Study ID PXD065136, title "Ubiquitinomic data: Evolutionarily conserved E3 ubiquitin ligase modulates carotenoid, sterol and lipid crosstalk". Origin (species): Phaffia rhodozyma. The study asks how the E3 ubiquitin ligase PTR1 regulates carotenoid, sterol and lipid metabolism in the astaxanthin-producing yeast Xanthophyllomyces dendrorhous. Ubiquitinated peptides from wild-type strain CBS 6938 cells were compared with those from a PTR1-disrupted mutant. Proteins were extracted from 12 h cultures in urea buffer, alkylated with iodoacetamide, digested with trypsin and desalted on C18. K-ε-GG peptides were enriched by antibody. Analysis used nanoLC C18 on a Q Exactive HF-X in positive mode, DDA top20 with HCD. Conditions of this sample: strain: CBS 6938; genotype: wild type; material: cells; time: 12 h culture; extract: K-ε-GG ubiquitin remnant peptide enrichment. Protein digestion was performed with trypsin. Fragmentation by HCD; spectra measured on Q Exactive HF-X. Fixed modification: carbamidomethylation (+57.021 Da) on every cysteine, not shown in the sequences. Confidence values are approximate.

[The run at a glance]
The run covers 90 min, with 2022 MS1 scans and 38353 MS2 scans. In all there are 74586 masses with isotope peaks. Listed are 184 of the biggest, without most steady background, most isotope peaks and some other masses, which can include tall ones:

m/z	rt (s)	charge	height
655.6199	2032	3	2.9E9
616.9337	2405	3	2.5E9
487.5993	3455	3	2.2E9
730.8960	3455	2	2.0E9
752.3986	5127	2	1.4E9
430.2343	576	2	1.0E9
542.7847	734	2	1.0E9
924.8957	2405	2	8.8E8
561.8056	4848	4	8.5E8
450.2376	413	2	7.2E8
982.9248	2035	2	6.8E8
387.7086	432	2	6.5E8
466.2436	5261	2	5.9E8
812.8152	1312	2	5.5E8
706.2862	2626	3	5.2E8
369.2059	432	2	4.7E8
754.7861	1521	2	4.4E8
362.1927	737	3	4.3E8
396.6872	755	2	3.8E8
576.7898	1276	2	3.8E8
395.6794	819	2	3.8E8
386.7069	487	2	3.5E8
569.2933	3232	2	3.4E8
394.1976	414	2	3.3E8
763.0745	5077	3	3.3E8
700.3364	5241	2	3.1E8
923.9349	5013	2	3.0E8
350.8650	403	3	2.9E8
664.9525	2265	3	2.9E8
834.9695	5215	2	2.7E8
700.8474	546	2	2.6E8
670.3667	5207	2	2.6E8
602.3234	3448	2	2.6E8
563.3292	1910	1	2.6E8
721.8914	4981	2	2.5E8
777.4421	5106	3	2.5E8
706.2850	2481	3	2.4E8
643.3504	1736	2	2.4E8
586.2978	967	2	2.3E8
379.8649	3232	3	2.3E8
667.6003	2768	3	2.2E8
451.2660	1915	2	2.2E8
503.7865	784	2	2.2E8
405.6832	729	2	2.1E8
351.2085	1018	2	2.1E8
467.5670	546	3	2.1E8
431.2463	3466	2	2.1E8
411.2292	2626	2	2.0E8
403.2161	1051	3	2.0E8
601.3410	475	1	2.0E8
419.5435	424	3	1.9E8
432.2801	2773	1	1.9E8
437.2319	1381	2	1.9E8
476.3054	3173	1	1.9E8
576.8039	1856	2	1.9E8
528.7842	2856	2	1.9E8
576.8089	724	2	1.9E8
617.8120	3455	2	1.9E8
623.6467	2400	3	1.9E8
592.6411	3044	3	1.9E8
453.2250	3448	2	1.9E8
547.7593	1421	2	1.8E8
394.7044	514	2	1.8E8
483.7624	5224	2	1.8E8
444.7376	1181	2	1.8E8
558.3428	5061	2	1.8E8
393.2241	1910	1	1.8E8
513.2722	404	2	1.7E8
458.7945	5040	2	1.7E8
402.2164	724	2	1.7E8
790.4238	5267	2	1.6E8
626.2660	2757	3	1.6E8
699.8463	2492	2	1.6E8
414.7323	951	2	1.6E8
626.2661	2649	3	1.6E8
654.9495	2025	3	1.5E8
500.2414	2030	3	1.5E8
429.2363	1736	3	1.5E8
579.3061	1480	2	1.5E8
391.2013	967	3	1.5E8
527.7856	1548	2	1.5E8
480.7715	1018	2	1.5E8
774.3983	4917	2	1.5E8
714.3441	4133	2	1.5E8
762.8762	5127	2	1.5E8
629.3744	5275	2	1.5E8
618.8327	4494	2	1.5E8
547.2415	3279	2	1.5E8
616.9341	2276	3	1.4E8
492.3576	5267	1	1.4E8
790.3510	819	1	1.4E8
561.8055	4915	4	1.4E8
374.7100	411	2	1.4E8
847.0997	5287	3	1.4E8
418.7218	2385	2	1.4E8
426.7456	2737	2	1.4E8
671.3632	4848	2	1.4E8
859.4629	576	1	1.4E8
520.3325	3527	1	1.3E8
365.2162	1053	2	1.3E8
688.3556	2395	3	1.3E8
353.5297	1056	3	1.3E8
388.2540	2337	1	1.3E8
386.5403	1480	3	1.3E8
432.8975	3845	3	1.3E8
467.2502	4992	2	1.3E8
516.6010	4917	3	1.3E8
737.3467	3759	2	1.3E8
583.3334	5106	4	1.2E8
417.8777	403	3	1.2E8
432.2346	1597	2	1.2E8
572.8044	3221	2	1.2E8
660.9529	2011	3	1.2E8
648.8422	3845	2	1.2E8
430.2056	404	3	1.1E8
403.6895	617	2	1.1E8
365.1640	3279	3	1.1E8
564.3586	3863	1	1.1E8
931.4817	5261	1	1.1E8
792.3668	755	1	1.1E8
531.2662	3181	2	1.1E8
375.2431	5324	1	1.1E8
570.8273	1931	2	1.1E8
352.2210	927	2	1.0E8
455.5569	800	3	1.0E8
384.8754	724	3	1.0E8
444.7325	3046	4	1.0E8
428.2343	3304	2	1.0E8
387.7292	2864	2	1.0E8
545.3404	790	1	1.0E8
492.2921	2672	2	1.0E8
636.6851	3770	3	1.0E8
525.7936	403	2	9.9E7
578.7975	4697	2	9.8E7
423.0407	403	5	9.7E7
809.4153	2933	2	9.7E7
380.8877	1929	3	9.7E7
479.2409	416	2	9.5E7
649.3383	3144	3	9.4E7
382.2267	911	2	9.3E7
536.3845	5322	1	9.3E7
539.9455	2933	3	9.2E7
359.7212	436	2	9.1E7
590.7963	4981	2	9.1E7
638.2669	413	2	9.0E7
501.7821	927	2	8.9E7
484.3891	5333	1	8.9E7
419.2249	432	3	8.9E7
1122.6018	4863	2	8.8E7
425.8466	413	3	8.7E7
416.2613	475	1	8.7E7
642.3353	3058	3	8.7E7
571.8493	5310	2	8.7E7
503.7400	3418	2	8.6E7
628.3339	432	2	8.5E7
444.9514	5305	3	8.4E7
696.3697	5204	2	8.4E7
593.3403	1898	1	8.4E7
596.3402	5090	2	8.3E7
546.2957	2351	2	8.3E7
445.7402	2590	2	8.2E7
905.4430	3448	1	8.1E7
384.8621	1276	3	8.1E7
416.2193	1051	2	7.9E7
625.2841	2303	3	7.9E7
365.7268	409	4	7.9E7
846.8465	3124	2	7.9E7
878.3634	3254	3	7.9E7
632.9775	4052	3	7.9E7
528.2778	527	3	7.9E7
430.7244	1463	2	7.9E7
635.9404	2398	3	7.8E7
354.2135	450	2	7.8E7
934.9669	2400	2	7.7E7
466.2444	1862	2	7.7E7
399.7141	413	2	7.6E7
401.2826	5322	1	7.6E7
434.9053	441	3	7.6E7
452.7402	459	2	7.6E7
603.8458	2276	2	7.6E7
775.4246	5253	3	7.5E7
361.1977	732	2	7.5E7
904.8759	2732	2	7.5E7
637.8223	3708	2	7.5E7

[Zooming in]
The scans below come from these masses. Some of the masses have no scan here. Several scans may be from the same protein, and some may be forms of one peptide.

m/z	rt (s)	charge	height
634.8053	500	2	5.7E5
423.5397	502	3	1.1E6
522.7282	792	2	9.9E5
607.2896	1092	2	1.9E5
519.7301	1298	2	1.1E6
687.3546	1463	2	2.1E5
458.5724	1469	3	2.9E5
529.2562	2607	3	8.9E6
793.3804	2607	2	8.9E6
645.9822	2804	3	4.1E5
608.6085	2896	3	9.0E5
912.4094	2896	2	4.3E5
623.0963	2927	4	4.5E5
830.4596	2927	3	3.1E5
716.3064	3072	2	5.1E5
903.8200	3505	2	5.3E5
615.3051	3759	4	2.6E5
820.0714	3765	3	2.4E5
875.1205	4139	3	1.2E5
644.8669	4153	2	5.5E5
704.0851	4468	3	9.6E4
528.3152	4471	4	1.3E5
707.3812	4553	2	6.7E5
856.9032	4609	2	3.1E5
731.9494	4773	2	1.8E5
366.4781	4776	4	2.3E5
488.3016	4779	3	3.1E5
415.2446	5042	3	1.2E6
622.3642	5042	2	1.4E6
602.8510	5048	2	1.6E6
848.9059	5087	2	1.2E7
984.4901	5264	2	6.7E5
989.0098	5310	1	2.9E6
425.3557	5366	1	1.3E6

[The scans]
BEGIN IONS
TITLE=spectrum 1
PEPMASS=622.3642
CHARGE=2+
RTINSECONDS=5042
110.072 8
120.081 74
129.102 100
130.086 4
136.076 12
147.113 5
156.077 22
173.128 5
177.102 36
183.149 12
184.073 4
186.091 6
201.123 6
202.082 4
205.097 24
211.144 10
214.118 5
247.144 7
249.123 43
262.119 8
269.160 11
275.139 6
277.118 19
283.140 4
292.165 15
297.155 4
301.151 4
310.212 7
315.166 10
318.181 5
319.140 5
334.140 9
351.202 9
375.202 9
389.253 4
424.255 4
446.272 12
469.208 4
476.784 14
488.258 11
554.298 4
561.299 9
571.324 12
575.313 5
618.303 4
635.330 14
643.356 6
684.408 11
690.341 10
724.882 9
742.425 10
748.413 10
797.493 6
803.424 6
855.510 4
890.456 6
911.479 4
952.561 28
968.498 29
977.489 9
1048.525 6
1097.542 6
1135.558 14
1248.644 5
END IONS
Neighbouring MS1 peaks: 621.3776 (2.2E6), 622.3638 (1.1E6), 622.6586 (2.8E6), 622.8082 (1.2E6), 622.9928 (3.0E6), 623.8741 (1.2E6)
Ranking: {"YKPLVNFILH": "very strong"}
Protein: Phosphomannomutase (A0A0F7SI10, Phaffia rhodozyma)
What each peak is:
- immonium H, 110.07
- immonium F, 120.08
- immonium Y, 136.08
- y_1, 156.08
- y_2, 269.16
- b_2-17, 275.14
- b_2, 292.17
- PLV internal, 310.21
- NFI internal, 375.20
- PLVN internal, 424.26
- y_8^2, 476.78
- PLVNF internal, 571.32
- y_5, 643.36
- PLVNFI internal, 684.41
- y_6, 742.43
- y_7, 855.51
- y_8, 952.56

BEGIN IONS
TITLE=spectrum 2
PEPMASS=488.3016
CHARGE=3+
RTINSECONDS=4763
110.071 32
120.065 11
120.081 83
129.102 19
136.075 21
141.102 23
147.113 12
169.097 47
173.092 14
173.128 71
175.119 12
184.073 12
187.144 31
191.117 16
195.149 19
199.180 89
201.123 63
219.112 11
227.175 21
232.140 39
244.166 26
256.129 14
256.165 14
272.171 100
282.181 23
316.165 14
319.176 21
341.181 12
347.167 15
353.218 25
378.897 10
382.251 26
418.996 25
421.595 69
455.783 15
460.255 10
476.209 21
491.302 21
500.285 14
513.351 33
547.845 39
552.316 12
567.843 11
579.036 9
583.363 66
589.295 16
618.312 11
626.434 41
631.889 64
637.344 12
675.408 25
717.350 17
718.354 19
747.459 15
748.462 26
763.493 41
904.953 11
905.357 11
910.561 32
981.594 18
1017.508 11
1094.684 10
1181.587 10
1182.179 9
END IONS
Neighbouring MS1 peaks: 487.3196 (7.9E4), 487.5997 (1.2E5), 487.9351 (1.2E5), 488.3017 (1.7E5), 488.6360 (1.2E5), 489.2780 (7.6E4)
Ranking: {"ISPALAFHILRPK": "very strong"}
Protein: THO complex subunit 2 (A0A0F7SYD8, Phaffia rhodozyma)
What each peak is:
- immonium H, 110.07
- immonium F, 120.08
- y_1-18, 129.10
- PA-28 internal, 141.10
- y_1, 147.11
- PA internal, 169.10
- a_2, 173.13
- AF-28 internal, 191.12
- IL-28 internal, 199.18
- b_2, 201.12
- AF internal, 219.11
- IL internal, 227.18
- y_2, 244.17
- SPA internal, 256.13
- ALA internal, 256.17
- PAL internal, 282.18
- PALA internal, 353.22
- y_6^2, 382.25
- y_11^3, 421.60
- y_7^2, 455.78
- y_8^2, 491.30
- PALAF internal, 500.29
- y_4, 513.35
- y_9^2, 547.85
- y_10^2, 583.36
- y_5, 626.43
- y_11^2, 631.89
- PALAFH internal, 637.34
- y_12^2, 675.41
- y_6, 763.49
- y_7, 910.56
- y_8, 981.59
- y_9, 1094.68

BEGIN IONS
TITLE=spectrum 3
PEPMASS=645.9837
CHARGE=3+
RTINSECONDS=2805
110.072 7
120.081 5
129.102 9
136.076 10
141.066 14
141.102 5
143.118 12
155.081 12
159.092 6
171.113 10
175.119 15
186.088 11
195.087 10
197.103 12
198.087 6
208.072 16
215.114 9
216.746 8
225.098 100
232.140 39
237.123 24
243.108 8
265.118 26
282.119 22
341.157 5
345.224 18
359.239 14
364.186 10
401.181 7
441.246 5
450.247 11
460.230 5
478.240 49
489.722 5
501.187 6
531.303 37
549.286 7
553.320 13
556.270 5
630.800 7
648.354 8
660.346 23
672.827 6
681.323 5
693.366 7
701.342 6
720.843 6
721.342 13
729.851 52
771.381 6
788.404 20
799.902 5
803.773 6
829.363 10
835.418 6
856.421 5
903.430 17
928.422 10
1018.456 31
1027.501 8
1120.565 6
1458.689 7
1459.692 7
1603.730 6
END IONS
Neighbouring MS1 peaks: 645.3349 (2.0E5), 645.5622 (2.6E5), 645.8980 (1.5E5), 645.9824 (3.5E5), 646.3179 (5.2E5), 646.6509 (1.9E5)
Ranking: {"SHGPVPTK[GG]DDQEWIGR": "very strong"}
Protein: Ubiquitin carboxyl-terminal hydrolase (A0A0F7SNB4, Phaffia rhodozyma)
What each peak is:
- immonium H, 110.07
- IG-28 internal, 143.12
- GP internal, 155.08
- immonium W, 159.09
- IG internal, 171.11
- y_1, 175.12
- HG internal, 195.09
- a_2, 197.10
- y_2-17, 215.11
- b_2, 225.10
- y_2, 232.14
- b_3, 282.12
- y_3, 345.22
- PTK[GG] internal, 441.25
- a_5, 450.25
- b_5-18, 460.23
- b_5, 478.24
- y_4, 531.30
- PTK[GG]D internal, 556.27
- y_9^2, 630.80
- y_5, 660.35
- y_10^2, 681.32
- y_11-18^2, 720.84
- y_11-17^2, 721.34
- y_11^2, 729.85
- y_6-17, 771.38
- y_6, 788.40
- y_14^2, 856.42
- y_7, 903.43
- y_8, 1018.46
- y_11, 1458.69
- y_11 M+1, 1459.69

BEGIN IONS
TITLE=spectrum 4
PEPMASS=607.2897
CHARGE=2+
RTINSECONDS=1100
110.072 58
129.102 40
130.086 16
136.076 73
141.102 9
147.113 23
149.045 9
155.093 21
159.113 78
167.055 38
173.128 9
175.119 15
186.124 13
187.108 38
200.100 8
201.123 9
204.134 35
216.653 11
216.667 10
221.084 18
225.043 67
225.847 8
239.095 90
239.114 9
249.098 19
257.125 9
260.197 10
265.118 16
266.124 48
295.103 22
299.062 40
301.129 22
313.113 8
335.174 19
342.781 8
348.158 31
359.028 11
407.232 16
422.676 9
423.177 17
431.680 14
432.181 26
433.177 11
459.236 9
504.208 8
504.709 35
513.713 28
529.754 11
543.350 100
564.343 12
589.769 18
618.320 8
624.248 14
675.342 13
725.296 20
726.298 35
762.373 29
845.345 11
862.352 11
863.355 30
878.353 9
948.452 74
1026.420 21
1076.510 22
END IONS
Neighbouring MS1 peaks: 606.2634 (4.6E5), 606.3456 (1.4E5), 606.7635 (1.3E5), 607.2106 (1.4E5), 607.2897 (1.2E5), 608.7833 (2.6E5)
Ranking: {"HQWSGPATSSR": "very strong"}
Protein: TFIIF-interacting CTD phosphatase, including NLI-interacting factor (Involved in RNA polymerase II regulation) (A0A0F7SSP4, Phaffia rhodozyma)
What each peak is:
- immonium H, 110.07
- y_1, 175.12
- b_2-17, 249.10
- b_2, 266.12
- y_10-18^2, 529.75
- y_6, 618.32
- y_7, 675.34
- y_8, 762.37
- y_9, 948.45
- y_10, 1076.51
Further peaks fit a co-eluting peptide: SVYHTCEMGK (2+), giving y_1 147.11, b_2 187.11, y_2 204.13, y_3 335.17, y_5 624.25, y_6 725.30, y_7 862.35

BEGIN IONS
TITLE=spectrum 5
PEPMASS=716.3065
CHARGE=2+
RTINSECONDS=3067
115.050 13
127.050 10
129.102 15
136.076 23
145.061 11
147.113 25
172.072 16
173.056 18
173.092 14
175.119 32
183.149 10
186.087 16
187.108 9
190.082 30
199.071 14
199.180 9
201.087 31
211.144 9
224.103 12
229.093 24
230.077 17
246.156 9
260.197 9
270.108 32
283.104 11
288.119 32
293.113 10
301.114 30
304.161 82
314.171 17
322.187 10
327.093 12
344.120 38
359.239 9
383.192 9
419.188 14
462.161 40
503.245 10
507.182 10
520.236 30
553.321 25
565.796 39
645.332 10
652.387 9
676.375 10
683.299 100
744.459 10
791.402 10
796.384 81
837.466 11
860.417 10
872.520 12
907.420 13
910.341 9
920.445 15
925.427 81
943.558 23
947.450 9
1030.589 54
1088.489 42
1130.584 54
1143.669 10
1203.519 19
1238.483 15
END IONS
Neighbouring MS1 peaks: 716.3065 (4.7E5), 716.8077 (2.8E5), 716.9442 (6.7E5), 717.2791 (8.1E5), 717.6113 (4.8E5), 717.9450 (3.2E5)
Ranking: {"GGNDYEIYTDER": "very strong"}
Protein: Phosphomannomutase (A0A0F7SI10, Phaffia rhodozyma)
What each peak is:
- b_2, 115.05
- immonium Y, 136.08
- GN internal, 172.07
- y_1, 175.12
- b_3, 229.09
- ND internal, 230.08
- YE internal, 293.11
- y_2, 304.16
- b_4-17, 327.09
- b_4, 344.12
- y_3, 419.19
- b_5, 507.18
- y_4, 520.24
- y_5, 683.30
- y_6, 796.38
- y_7-18, 907.42
- y_7, 925.43
- y_8, 1088.49
- y_9, 1203.52

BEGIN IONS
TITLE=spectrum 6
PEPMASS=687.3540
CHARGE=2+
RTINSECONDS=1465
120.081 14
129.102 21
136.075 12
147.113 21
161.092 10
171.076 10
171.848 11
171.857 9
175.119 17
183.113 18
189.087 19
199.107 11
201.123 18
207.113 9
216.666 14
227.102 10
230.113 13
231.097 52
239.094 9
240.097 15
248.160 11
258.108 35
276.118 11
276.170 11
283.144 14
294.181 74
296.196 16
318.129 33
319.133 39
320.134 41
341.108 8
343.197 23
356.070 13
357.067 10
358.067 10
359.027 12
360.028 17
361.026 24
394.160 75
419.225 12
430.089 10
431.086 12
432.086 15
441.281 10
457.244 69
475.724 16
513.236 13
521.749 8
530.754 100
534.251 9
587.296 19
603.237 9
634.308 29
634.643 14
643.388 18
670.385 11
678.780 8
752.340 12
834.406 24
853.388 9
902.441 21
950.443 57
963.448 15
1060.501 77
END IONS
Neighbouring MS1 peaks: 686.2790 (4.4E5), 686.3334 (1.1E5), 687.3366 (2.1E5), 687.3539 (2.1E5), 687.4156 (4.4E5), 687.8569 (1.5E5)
Ranking: {"VTLPESNEK[GG]SR": "very strong"}
Protein: Multidrug/pheromone exporter, ABC superfamily (A0A0F7SQA4, Phaffia rhodozyma)
What each peak is:
- y_1, 175.12
- b_2-18, 183.11
- b_2, 201.12
- b_3-18, 296.20
- y_8-18^2, 521.75
- y_8^2, 530.75
- y_9^2, 587.30
- y_6, 834.41
- b_8-17, 853.39
- y_7, 963.45
- y_8, 1060.50

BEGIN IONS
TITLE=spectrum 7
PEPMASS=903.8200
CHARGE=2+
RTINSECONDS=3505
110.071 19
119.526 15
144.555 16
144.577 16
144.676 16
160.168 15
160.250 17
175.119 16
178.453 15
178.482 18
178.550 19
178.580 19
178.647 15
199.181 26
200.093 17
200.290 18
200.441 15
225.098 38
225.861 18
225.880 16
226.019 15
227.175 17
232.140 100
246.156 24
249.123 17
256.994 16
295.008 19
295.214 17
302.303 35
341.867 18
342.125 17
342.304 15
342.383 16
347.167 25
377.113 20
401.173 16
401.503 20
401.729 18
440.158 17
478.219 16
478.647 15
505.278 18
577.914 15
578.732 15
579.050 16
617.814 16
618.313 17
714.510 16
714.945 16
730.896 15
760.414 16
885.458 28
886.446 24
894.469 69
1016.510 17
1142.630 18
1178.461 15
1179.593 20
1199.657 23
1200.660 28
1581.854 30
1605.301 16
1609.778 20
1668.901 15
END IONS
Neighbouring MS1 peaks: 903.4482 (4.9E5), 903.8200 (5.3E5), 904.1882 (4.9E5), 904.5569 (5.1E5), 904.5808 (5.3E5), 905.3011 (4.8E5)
Ranking: none found

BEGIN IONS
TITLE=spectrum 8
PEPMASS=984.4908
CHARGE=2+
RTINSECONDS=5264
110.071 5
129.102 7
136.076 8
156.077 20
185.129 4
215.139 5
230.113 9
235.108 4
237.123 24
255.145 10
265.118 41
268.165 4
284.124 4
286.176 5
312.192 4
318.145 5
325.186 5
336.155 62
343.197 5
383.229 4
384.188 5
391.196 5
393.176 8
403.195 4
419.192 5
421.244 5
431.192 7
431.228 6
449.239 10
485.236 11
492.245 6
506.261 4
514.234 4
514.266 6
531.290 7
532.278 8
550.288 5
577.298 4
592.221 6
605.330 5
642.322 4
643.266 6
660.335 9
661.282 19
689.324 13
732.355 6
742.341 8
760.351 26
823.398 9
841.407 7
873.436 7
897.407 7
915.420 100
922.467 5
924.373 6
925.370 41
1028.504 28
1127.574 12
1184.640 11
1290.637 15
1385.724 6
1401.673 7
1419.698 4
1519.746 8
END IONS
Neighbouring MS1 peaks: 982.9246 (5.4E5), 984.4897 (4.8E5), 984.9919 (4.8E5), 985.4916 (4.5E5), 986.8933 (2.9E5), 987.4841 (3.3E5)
Ranking: {"TYALTQYVIPEGFTEVH": "very strong"}
Protein: Phosphomannomutase (A0A0F7SI10, Phaffia rhodozyma)
What each peak is:
- immonium H, 110.07
- immonium Y, 136.08
- y_1, 156.08
- AL internal, 185.13
- LT internal, 215.14
- TQ internal, 230.11
- YA internal, 235.11
- a_2, 237.12
- y_2, 255.15
- b_2, 265.12
- ALT-18 internal, 268.17
- PEG internal, 284.12
- ALT internal, 286.18
- b_3-18, 318.15
- LTQ-18 internal, 325.19
- b_3, 336.16
- LTQ internal, 343.20
- y_3, 384.19
- QYV internal, 391.20
- TQY internal, 393.18
- a_4, 421.24
- PEGF internal, 431.19
- b_4-18, 431.23
- b_4, 449.24
- y_4, 485.24
- TQYV internal, 492.25
- LTQY internal, 506.26
- b_5-18, 532.28
- b_5, 550.29
- b_6-18, 660.34
- PEGFTE internal, 661.28
- y_6, 689.32
- b_7-18, 823.40
- b_7, 841.41
- y_8-18, 897.41
- y_8, 915.42
- b_8-18, 922.47
- y_9, 1028.50
- y_10, 1127.57
- y_11, 1290.64
- y_12-17, 1401.67
- y_13, 1519.75

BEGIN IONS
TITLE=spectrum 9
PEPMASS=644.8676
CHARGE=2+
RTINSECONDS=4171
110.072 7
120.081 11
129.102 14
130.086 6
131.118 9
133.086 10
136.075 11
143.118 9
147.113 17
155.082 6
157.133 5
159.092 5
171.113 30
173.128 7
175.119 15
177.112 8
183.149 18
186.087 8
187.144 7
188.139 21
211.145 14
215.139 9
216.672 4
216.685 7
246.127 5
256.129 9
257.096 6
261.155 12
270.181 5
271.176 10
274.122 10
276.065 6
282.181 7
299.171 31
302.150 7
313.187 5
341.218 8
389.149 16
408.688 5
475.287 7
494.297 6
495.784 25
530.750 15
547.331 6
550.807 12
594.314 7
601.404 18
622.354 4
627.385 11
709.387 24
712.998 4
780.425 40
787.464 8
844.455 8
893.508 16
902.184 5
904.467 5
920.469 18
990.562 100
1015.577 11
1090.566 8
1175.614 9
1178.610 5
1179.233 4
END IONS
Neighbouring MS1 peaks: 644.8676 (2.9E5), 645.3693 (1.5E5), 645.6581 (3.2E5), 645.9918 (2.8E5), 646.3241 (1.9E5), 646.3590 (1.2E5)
Ranking: {"LGQPLASQSFIK": "very strong"}
Protein: Phosphomannomutase (A0A0F7SI10, Phaffia rhodozyma)
What each peak is:
- immonium F, 120.08
- y_1-18, 129.10
- y_1-17, 130.09
- a_2, 143.12
- y_1, 147.11
- b_2, 171.11
- PL-28 internal, 183.15
- GQ internal, 186.09
- PL internal, 211.15
- a_3, 271.18
- PLA internal, 282.18
- b_3, 299.17
- y_4, 494.30
- y_9^2, 495.78
- y_10-18^2, 550.81
- y_5, 622.35
- y_6, 709.39
- y_7, 780.43
- y_8, 893.51
- y_9, 990.56
Further peaks fit a co-eluting peptide: ICDLAQITINK (2+), giving y_2 261.16, b_2 274.12, b_3 389.15, y_4 475.29, y_7 787.46, y_9 1015.58, y_10 1175.61

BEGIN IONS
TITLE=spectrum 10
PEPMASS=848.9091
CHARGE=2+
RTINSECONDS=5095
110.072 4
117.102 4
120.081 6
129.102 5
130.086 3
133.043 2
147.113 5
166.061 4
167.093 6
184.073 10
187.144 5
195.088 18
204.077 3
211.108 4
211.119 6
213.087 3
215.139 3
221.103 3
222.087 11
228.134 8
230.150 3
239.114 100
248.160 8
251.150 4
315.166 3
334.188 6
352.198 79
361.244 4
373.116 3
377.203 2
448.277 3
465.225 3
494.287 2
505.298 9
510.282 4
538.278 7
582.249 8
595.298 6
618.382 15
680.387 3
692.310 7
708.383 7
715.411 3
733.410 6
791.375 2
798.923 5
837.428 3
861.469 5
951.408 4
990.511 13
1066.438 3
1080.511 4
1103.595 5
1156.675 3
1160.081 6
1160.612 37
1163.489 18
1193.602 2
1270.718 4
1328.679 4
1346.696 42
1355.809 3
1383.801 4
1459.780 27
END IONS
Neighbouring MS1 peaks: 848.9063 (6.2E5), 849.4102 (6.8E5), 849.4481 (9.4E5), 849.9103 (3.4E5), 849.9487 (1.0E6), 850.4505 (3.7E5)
Ranking: {"TICMFDVDGTLTPAR": "weak"}
Protein: Phosphomannomutase (A0A0F7SI10, Phaffia rhodozyma), if the peptide is right
What each peak is:
- immonium F, 120.08
- immonium C(cam), 133.04
- a_2, 187.14
- b_2, 215.14
- y_7, 715.41
Further peaks fit a co-eluting peptide: THLWGIEQDLGSLTK (2+), giving y_1 147.11, b_2 239.11, y_2 248.16, b_3 352.20, y_3 361.24, y_4 448.28, y_5 505.30, b_4 538.28, b_5 595.30, y_6 618.38, b_6 708.38, y_7 733.41, b_7 837.43, y_8 861.47, y_9 990.51, b_9 1080.51, y_10 1103.60, y_11 1160.61, b_10 1193.60, y_12 1346.70, y_13 1459.78

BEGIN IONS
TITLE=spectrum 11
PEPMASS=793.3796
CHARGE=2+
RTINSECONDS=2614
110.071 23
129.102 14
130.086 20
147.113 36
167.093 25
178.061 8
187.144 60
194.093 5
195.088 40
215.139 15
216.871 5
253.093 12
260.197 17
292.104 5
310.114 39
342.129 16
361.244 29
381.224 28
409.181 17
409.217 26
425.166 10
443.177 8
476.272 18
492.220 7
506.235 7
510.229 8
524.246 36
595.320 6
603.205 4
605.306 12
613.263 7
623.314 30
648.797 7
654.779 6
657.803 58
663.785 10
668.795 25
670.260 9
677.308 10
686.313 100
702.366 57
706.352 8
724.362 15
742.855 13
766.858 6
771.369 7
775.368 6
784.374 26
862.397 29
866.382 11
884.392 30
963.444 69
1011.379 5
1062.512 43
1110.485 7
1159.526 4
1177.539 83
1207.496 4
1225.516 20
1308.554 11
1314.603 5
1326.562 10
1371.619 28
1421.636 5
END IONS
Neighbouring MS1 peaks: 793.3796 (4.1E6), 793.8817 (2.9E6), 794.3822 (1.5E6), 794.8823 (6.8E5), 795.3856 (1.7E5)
Ranking: {"TIGHDVTCPEDTIK": "very strong"}
Protein: Phosphomannomutase (A0A0F7SI10, Phaffia rhodozyma)
What each peak is:
- immonium H, 110.07
- y_1-18, 129.10
- y_1-17, 130.09
- y_1, 147.11
- GH-28 internal, 167.09
- a_2, 187.14
- GH internal, 195.09
- b_2, 215.14
- HD internal, 253.09
- y_2, 260.20
- GHD internal, 310.11
- PED internal, 342.13
- y_3, 361.24
- a_4, 381.22
- GHDV internal, 409.18
- b_4, 409.22
- PEDT internal, 443.18
- y_4, 476.27
- b_5-18, 506.24
- b_5, 524.25
- a_6, 595.32
- b_11^2, 613.26
- b_6, 623.31
- y_11-18^2, 648.80
- b_12-18^2, 654.78
- y_11^2, 657.80
- b_12^2, 663.79
- y_12-18^2, 677.31
- y_12^2, 686.31
- y_6, 702.37
- b_7-18, 706.35
- b_7, 724.36
- y_13^2, 742.86
- parent-18^2, 784.37
- y_7, 862.40
- b_8-18, 866.38
- b_8, 884.39
- y_8, 963.44
- y_9, 1062.51
- b_10, 1110.49
- y_10-18, 1159.53
- y_10, 1177.54
- b_11-18, 1207.50
- b_11, 1225.52
- b_12-18, 1308.55
- y_11, 1314.60
- b_12, 1326.56
- y_12, 1371.62
- b_13-18, 1421.64

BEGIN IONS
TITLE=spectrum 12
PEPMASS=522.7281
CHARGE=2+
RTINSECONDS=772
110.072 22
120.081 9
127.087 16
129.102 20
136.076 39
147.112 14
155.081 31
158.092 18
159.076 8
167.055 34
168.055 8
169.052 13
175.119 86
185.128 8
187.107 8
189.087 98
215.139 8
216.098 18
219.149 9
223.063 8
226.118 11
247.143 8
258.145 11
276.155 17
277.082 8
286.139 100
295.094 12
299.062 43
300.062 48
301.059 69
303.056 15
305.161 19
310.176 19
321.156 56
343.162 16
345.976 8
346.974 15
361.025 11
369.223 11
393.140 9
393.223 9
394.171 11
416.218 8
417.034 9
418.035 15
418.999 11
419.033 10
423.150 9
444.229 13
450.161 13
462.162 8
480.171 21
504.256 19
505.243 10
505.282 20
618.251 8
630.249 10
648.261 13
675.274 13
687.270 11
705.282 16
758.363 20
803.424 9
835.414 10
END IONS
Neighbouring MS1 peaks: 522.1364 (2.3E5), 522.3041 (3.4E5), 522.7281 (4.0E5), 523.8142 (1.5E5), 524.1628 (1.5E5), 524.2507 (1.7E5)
Ranking: unidentified

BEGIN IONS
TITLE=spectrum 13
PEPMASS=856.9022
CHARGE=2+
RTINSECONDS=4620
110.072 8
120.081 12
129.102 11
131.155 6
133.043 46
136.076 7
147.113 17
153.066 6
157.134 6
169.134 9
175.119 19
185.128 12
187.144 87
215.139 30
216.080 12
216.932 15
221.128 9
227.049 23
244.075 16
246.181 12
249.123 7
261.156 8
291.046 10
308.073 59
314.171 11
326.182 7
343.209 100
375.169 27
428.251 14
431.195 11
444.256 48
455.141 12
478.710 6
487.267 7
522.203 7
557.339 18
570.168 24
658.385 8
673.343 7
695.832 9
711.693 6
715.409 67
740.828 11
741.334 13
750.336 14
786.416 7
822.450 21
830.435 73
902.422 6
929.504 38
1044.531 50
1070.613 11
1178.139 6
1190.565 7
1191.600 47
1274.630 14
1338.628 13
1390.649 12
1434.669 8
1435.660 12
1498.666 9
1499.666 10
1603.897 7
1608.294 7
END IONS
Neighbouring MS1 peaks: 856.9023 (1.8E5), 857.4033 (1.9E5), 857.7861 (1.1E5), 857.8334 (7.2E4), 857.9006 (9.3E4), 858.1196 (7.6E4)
Ranking: {"TICM[Oxidation]FDVDGTLTPAR": "very strong"}
Protein: Phosphomannomutase (A0A0F7SI10, Phaffia rhodozyma)
What each peak is:
- immonium F, 120.08
- immonium C(cam), 133.04
- y_1, 175.12
- a_2, 187.14
- b_2, 215.14
- CM[Oxidation] internal, 308.07
- y_3-17, 326.18
- y_3, 343.21
- b_3, 375.17
- y_4, 444.26
- CM[Oxidation]F internal, 455.14
- b_4, 522.20
- y_5, 557.34
- CM[Oxidation]FD internal, 570.17
- y_6, 658.39
- y_7, 715.41
- y_13-18^2, 740.83
- y_13-18^2 M+1, 741.33
- y_8, 830.44
- y_9, 929.50
- y_10, 1044.53
- y_11, 1191.60
- y_12-64, 1274.63
- y_12, 1338.63
- y_13-64, 1434.67
- y_13-64 M+1, 1435.66
- y_13, 1498.67
- y_13 M+1, 1499.67

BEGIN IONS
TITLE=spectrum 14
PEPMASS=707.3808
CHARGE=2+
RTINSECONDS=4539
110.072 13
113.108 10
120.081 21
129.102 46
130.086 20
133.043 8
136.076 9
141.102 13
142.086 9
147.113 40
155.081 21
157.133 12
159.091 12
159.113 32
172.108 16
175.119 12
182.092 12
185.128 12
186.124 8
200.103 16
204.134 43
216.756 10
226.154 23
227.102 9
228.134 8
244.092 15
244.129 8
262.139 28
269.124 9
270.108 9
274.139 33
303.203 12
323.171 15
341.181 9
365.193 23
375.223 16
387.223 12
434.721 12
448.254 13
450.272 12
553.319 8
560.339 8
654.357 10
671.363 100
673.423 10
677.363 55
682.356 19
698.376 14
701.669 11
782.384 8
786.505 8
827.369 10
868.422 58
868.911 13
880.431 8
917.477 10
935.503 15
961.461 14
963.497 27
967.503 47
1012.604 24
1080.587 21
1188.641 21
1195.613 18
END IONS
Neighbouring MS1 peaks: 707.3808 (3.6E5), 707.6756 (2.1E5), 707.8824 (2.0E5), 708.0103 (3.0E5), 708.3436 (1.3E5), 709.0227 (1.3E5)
Ranking: {"QDASPEILATLQK": "moderate"}
Protein: Phosphomannomutase (A0A0F7SI10, Phaffia rhodozyma), if the peptide is right
What each peak is:
- y_1-18, 129.10
- y_1-17, 130.09
- y_1, 147.11
- b_2, 244.09
- y_5, 560.34
- y_6, 673.42
- parent-18^2, 698.38
- y_7, 786.51
- y_9, 1012.60
Further peaks fit a co-eluting peptide: QASVGDCNTPKPGLMDFVGK (3+), giving b_2 200.10, y_2 204.13, y_3 303.20, y_4 450.27, y_9 963.50, y_11 1188.64

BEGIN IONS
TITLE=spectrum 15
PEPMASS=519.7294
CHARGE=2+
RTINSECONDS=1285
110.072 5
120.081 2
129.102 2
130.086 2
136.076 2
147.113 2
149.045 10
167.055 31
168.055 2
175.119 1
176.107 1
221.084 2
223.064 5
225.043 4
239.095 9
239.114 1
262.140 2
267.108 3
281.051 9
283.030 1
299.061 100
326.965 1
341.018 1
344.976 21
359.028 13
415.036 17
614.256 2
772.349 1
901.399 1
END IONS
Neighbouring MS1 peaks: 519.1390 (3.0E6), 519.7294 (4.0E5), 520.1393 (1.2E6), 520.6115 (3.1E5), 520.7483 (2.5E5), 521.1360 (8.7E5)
Ranking: {"HEFEAYDK": "strong"}
Protein: Phosphomannomutase (A0A0F7SI10, Phaffia rhodozyma)
What each peak is:
- immonium H, 110.07
- immonium F, 120.08
- y_1-18, 129.10
- y_1-17, 130.09
- immonium Y, 136.08
- y_1, 147.11
- a_2, 239.11
- y_2, 262.14
- b_2, 267.11
- b_5, 614.26
- y_6, 772.35
- y_7, 901.40

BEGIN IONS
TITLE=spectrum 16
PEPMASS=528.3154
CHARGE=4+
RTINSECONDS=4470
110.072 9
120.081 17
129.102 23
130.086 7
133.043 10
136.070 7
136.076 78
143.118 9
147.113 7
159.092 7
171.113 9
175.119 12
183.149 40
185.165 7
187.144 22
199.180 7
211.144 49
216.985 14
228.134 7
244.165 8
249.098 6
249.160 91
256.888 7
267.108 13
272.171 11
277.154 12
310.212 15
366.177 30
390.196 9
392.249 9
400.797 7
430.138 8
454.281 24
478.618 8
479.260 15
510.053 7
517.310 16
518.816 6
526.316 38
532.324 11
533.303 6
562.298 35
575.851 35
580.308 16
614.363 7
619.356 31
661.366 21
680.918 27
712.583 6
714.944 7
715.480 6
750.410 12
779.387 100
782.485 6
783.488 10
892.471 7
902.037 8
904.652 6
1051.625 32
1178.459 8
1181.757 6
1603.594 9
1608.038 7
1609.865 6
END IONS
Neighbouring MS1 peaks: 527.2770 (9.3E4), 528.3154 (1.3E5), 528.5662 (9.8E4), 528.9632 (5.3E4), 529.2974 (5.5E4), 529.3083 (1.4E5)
Ranking: {"[Acetyl]-SHVLTVAPIVPLESRPKPK": "very strong"}
Protein: Phosphomannomutase (A0A0F7SI10, Phaffia rhodozyma)
What each peak is:
- immonium H, 110.07
- y_1-18, 129.10
- y_1-17, 130.09
- y_1, 147.11
- y_2, 244.17
- b_2-18, 249.10
- b_2, 267.11
- PIV internal, 310.21
- b_3, 366.18
- y_12^3, 454.28
- b_4, 479.26
- y_9-18^2, 517.31
- y_9^2, 526.32
- b_5-18, 562.30
- y_10^2, 575.85
- b_5, 580.31
- b_6-18, 661.37
- y_12^2, 680.92
- b_7, 750.41
- y_9, 1051.63
Further peaks fit a co-eluting peptide: YICSFLPR (2+), giving y_1 175.12, y_2 272.17, b_2 277.15, y_4 532.32, y_5 619.36, y_6 779.39, y_7 892.47

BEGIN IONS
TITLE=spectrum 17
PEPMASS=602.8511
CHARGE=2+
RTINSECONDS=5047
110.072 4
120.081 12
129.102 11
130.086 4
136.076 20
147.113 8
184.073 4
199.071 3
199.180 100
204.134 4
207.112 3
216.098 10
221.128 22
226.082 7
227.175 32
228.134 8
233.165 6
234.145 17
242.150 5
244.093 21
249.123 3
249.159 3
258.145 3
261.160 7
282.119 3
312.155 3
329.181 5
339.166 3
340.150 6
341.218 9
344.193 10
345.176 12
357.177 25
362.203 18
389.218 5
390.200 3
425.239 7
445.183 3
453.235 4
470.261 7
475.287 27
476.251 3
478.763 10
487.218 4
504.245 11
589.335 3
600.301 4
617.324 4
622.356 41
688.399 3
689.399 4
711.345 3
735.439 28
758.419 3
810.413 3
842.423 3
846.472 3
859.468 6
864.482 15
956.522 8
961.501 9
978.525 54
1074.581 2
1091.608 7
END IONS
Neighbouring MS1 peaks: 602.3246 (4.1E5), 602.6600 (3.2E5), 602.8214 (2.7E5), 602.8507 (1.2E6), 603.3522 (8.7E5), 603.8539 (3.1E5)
Ranking: {"LLNELFLQSK": "very strong"}
Protein: Phosphomannomutase (A0A0F7SI10, Phaffia rhodozyma)
What each peak is:
- immonium F, 120.08
- y_1-18, 129.10
- y_1-17, 130.09
- y_1, 147.11
- a_2, 199.18
- QS internal, 216.10
- NE-18 internal, 226.08
- b_2, 227.18
- LN internal, 228.13
- LF-28 internal, 233.17
- y_2, 234.15
- LQ internal, 242.15
- NE internal, 244.09
- LF internal, 261.16
- LQS internal, 329.18
- LNE-18 internal, 339.17
- b_3, 341.22
- y_3-18, 344.19
- y_3-17, 345.18
- LNE internal, 357.18
- y_3, 362.20
- FLQ internal, 389.22
- ELF internal, 390.20
- b_4-17, 453.24
- b_4, 470.26
- y_4, 475.29
- FLQS internal, 476.25
- NELF internal, 504.25
- y_5, 622.36
- y_6, 735.44
- y_7-18, 846.47
- y_7, 864.48
- y_8-17, 961.50
- y_8, 978.53
- y_9-17, 1074.58
- y_9, 1091.61

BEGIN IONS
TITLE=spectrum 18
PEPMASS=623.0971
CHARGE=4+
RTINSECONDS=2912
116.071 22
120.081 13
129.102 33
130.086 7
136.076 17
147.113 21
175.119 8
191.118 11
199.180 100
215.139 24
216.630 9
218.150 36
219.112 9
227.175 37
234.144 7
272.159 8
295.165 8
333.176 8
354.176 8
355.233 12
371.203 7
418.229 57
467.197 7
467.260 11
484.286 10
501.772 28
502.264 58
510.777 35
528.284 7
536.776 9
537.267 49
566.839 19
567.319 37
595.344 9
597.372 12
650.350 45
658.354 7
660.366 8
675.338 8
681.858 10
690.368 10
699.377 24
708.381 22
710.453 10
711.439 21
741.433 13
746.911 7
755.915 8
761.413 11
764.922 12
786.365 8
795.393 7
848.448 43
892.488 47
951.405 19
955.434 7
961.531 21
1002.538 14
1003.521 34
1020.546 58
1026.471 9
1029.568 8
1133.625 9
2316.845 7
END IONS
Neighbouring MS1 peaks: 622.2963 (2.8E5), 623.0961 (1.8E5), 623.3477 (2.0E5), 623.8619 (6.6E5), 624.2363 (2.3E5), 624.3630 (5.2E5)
Ranking: {"KPMVATLKPSSSSTILSTK[GG]PSSK": "strong"}
Protein: Multidrug/pheromone exporter, ABC superfamily (A0A0F7SQA4, Phaffia rhodozyma)
What each peak is:
- y_1-18, 129.10
- y_1-17, 130.09
- y_1, 147.11
- y_2, 234.14
- VAT internal, 272.16
- y_4, 418.23
- y_5, 660.37
- b_14-18^2, 699.38
- b_14^2, 708.38
- b_7, 741.43
- b_15-18^2, 755.92
- y_6, 761.41
- b_15^2, 764.92
- y_7, 848.45
- y_8, 961.53

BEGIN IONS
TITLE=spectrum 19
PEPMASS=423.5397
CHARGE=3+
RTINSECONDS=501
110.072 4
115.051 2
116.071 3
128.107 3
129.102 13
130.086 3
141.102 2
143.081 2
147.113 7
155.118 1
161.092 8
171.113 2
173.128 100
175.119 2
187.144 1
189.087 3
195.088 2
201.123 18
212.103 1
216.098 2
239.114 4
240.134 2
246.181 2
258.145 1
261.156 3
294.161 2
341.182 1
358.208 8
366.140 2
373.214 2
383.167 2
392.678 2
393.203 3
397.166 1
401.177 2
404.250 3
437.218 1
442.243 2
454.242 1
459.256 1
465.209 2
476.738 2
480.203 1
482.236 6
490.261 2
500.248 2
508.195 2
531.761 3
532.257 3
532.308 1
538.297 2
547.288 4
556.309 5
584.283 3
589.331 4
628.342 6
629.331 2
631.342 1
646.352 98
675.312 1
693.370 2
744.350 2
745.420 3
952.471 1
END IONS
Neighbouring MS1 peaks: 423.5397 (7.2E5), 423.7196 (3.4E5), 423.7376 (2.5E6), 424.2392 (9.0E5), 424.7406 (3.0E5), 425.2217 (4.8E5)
Ranking: {"TSQCVHPTPNK": "very strong"}
Protein: Kinase-like protein (A0A0F7SH39, Phaffia rhodozyma)
What each peak is:
- immonium H, 110.07
- y_1-18, 129.10
- y_1-17, 130.09
- y_1, 147.11
- a_2, 161.09
- b_2, 189.09
- y_2, 261.16
- y_3-17, 341.18
- y_3, 358.21
- b_7-17^2, 397.17
- y_4, 459.26
- y_8^2, 476.74
- y_9-18^2, 531.76
- y_9-17^2, 532.26
- y_5-18, 538.30
- y_5, 556.31
- y_10^2, 584.28
- y_6, 693.37
- y_8, 952.47

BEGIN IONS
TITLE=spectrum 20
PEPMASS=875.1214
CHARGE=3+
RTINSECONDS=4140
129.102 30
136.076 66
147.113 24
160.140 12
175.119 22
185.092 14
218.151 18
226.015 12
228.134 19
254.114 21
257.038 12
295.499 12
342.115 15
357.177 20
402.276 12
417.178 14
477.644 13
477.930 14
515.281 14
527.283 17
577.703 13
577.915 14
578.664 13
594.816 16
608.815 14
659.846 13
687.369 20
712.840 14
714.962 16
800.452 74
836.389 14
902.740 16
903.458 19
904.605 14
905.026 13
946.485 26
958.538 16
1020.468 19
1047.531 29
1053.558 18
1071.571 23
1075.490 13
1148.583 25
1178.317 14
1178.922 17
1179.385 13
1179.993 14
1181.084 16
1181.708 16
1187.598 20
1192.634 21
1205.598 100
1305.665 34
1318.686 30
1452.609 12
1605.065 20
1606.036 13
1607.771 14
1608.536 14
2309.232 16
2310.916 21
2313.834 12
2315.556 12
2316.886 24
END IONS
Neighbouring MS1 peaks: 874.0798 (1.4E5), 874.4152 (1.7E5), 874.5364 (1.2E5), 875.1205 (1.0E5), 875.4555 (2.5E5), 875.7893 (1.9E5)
Ranking: {"KTEGVTALPSSYALGTTDEEK[GG]LAK": "strong"}
Protein: Multidrug/pheromone exporter, ABC superfamily (A0A0F7SQA4, Phaffia rhodozyma)
What each peak is:
- y_1-18, 129.10
- immonium Y, 136.08
- y_1, 147.11
- PS internal, 185.09
- y_2, 218.15
- b_5, 515.28
- b_11-18^2, 527.28
- b_12-18^2, 608.82
- y_11^2, 659.85
- b_7, 687.37
- b_8, 800.45
- y_16-18^2, 903.46
- y_7, 946.49
- y_8, 1047.53
- b_11-18, 1053.56
- b_11, 1071.57
- y_9, 1148.58
- y_10-18, 1187.60
- y_10, 1205.60
- b_13, 1305.67
- y_11, 1318.69

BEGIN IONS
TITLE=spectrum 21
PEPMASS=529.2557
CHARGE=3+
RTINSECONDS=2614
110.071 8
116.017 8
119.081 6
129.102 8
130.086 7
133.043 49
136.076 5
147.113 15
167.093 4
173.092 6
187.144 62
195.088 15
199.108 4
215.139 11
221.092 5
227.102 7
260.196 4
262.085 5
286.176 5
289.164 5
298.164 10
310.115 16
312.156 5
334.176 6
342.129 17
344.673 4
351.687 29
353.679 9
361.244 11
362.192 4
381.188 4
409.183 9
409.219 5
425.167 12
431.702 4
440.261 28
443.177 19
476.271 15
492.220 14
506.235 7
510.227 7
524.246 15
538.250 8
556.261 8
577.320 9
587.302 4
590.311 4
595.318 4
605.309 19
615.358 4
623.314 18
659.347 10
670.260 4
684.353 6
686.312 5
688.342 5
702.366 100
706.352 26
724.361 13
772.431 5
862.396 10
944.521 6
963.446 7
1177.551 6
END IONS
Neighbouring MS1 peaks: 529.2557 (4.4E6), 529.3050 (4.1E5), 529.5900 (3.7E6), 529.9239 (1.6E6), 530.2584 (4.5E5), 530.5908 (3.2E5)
The same neutral mass as scan 11, in a different charge state and at about the same time. Recurring here: that scan's y_1, y_2, y_3, y_4, y_6, y_7, y_8 and y_12^2.
Ranking: {"TIGHDVTCPEDTIK": "very strong"}
Protein: Phosphomannomutase (A0A0F7SI10, Phaffia rhodozyma)
What each peak is:
- immonium H, 110.07
- y_1-18, 129.10
- y_1-17, 130.09
- immonium C(cam), 133.04
- y_1, 147.11
- GH-28 internal, 167.09
- a_2, 187.14
- GH internal, 195.09
- PE-28 internal, 199.11
- b_2, 215.14
- PE internal, 227.10
- y_2, 260.20
- TC internal, 262.09
- GHD internal, 310.12
- PED internal, 342.13
- y_6^2, 351.69
- b_7-18^2, 353.68
- y_3, 361.24
- GHDV internal, 409.18
- b_4, 409.22
- y_7^2, 431.70
- PEDT internal, 443.18
- y_4, 476.27
- b_5-18, 506.24
- b_5, 524.25
- PEDTI internal, 556.26
- y_5-18, 587.30
- a_6, 595.32
- y_5, 605.31
- b_6, 623.31
- y_6-18, 684.35
- y_12^2, 686.31
- y_6, 702.37
- b_7-18, 706.35
- b_7, 724.36
- y_7, 862.40
- y_8, 963.45

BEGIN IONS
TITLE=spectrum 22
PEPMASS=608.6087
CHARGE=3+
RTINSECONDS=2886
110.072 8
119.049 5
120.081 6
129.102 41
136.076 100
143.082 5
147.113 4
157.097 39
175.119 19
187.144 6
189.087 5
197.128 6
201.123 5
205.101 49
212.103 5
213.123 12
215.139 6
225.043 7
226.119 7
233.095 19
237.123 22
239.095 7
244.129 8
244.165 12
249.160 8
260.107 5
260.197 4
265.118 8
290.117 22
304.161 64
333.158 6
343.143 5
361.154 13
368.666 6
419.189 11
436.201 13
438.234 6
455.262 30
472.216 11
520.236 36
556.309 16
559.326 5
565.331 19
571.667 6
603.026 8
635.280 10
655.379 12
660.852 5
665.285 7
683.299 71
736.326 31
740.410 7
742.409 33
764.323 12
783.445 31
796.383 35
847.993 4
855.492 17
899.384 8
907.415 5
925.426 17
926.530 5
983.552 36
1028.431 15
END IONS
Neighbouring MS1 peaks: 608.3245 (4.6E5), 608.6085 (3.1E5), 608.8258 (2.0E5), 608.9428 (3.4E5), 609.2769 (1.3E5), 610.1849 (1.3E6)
Relative to scan 5, this peptide measures about 392.21 Da heavier. Recurring here: that scan's y_1, y_2, y_3, y_4, y_5, y_6 and y_7. Moved by the same mass: that scan's b_4 to 736.33 (b_7 here), b_5 to 899.38 (b_8 here).
Ranking: {"TYKGGNDYEIYTDER": "very strong"}
Protein: Phosphomannomutase (A0A0F7SI10, Phaffia rhodozyma)
What each peak is:
- immonium Y, 136.08
- y_1, 175.12
- a_2, 237.12
- b_2, 265.12
- y_2, 304.16
- b_7^2, 368.67
- y_3, 419.19
- y_4, 520.24
- y_5-18, 665.29
- y_5, 683.30
- b_7, 736.33
- y_6, 796.38
- b_8, 899.38
- y_7-18, 907.42
- y_7, 925.43
- b_9, 1028.43
Further peaks fit a co-eluting peptide: TMGALSVTPNPK (2+), giving y_1 147.11, b_2 233.10, y_2 244.17, b_3 290.12, b_4 361.15, y_4 455.26, y_5 556.31, y_6 655.38, y_7 742.41, y_8 855.49, y_9 926.53, y_10 983.55

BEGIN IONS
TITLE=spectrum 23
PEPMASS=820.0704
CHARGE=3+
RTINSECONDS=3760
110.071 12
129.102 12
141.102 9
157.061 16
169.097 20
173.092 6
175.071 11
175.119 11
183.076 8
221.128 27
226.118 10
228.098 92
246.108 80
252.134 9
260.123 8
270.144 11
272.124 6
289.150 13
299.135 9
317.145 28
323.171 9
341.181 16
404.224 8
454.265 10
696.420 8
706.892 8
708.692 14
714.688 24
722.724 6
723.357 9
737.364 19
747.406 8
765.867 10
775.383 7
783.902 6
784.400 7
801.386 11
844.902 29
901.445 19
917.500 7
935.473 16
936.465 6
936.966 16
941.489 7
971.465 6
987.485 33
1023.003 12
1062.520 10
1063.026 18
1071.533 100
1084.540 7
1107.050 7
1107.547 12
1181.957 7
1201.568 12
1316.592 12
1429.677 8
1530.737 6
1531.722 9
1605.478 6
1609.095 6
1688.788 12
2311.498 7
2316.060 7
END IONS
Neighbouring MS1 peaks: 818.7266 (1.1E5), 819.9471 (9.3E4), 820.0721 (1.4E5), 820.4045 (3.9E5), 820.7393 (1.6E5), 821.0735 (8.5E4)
Ranking: {"SSAAPATALSATLDEHGMTK[GG]QTR": "very strong"}
Protein: Multidrug/pheromone exporter, ABC superfamily (A0A0F7SQA4, Phaffia rhodozyma)
What each peak is:
- immonium H, 110.07
- AP-28 internal, 141.10
- b_2-18, 157.06
- AP internal, 169.10
- AT internal, 173.09
- b_2, 175.07
- y_1, 175.12
- b_3-18, 228.10
- b_3, 246.11
- PAT-18 internal, 252.13
- SAT internal, 260.12
- PAT internal, 270.14
- a_4, 289.15
- b_4-18, 299.14
- b_4, 317.15
- APAT internal, 341.18
- y_3, 404.22
- PATAL internal, 454.27
- y_5, 747.41
- y_12^2, 765.87
- y_13^2, 801.39
- y_14^2, 844.90
- y_15^2, 901.45
- y_7, 935.47
- y_16^2, 936.97
- y_17^2, 987.49
- y_18^2, 1023.00
- y_19-18^2, 1062.52
- y_19-17^2, 1063.03
- y_19^2, 1071.53
- y_20^2, 1107.05
- y_20^2 M+1, 1107.55
- y_9, 1201.57
- y_10, 1316.59
- y_11, 1429.68
- y_12, 1530.74
- y_14, 1688.79

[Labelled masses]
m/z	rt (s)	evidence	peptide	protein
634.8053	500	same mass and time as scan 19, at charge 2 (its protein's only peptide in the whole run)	TSQCVHPTPNK	Kinase-like protein (A0A0F7SH39) (rests on one peptide)
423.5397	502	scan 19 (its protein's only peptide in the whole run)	TSQCVHPTPNK	Kinase-like protein (A0A0F7SH39) (rests on one peptide)
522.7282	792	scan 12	unlabelled	-
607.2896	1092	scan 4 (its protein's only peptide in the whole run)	HQWSGPATSSR	TFIIF-interacting CTD phosphatase, including NLI-interacting factor (Involved in RNA polymerase II regulation) (A0A0F7SSP4) (rests on one peptide)
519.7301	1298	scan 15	HEFEAYDK	Phosphomannomutase (A0A0F7SI10)
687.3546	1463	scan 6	VTLPESNEK[GG]SR	Multidrug/pheromone exporter, ABC superfamily (A0A0F7SQA4)
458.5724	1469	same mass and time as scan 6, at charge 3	VTLPESNEK[GG]SR	Multidrug/pheromone exporter, ABC superfamily (A0A0F7SQA4)
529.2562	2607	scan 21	TIGHDVTCPEDTIK	Phosphomannomutase (A0A0F7SI10)
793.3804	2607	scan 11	TIGHDVTCPEDTIK	Phosphomannomutase (A0A0F7SI10)
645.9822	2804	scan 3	SHGPVPTK[GG]DDQEWIGR	Ubiquitin carboxyl-terminal hydrolase (A0A0F7SNB4)
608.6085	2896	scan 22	TYKGGNDYEIYTDER	Phosphomannomutase (A0A0F7SI10)
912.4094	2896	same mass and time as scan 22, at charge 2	TYKGGNDYEIYTDER	Phosphomannomutase (A0A0F7SI10)
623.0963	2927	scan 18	KPMVATLKPSSSSTILSTK[GG]PSSK	Multidrug/pheromone exporter, ABC superfamily (A0A0F7SQA4)
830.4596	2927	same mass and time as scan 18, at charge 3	KPMVATLKPSSSSTILSTK[GG]PSSK	Multidrug/pheromone exporter, ABC superfamily (A0A0F7SQA4)
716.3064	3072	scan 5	GGNDYEIYTDER	Phosphomannomutase (A0A0F7SI10)
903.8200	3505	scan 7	unlabelled	-
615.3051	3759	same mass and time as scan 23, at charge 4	SSAAPATALSATLDEHGMTK[GG]QTR	Multidrug/pheromone exporter, ABC superfamily (A0A0F7SQA4)
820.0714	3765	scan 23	SSAAPATALSATLDEHGMTK[GG]QTR	Multidrug/pheromone exporter, ABC superfamily (A0A0F7SQA4)
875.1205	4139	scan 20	KTEGVTALPSSYALGTTDEEK[GG]LAK	Multidrug/pheromone exporter, ABC superfamily (A0A0F7SQA4)
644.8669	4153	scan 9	LGQPLASQSFIK	Phosphomannomutase (A0A0F7SI10)
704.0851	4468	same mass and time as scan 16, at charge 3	[Acetyl]-SHVLTVAPIVPLESRPKPK	Phosphomannomutase (A0A0F7SI10)
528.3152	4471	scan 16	[Acetyl]-SHVLTVAPIVPLESRPKPK	Phosphomannomutase (A0A0F7SI10)
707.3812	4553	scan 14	QDASPEILATLQK (uncertain)	Phosphomannomutase (A0A0F7SI10), if the peptide is right
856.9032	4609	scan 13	TICM[Oxidation]FDVDGTLTPAR	Phosphomannomutase (A0A0F7SI10)
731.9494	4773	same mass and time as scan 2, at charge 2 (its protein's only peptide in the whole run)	ISPALAFHILRPK	THO complex subunit 2 (A0A0F7SYD8) (rests on one peptide)
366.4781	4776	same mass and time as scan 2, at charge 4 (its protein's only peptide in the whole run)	ISPALAFHILRPK	THO complex subunit 2 (A0A0F7SYD8) (rests on one peptide)
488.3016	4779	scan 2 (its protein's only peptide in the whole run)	ISPALAFHILRPK	THO complex subunit 2 (A0A0F7SYD8) (rests on one peptide)
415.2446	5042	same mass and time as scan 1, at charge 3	YKPLVNFILH	Phosphomannomutase (A0A0F7SI10)
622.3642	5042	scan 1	YKPLVNFILH	Phosphomannomutase (A0A0F7SI10)
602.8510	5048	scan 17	LLNELFLQSK	Phosphomannomutase (A0A0F7SI10)
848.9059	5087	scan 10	TICMFDVDGTLTPAR (uncertain)	Phosphomannomutase (A0A0F7SI10), if the peptide is right
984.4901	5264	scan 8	TYALTQYVIPEGFTEVH	Phosphomannomutase (A0A0F7SI10)
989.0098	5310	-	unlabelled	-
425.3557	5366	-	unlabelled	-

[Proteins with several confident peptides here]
- Scans 1, 5, 8, 9, 11, 13, 15, 16, 17, 21 and 22: 10 peptides of Phosphomannomutase (A0A0F7SI10, Phaffia rhodozyma). These scans cover residues 2-35, 95-106, 113-122, 159-166, 207-223 and 229-267 of its 267 residues. Scans 10 and 14 may belong here too.
- Scans 6, 18, 20 and 23: 4 peptides of Multidrug/pheromone exporter, ABC superfamily (A0A0F7SQA4, Phaffia rhodozyma). These scans cover residues 23-33, 383-406, 705-727 and 1075-1097 of its 1340 residues.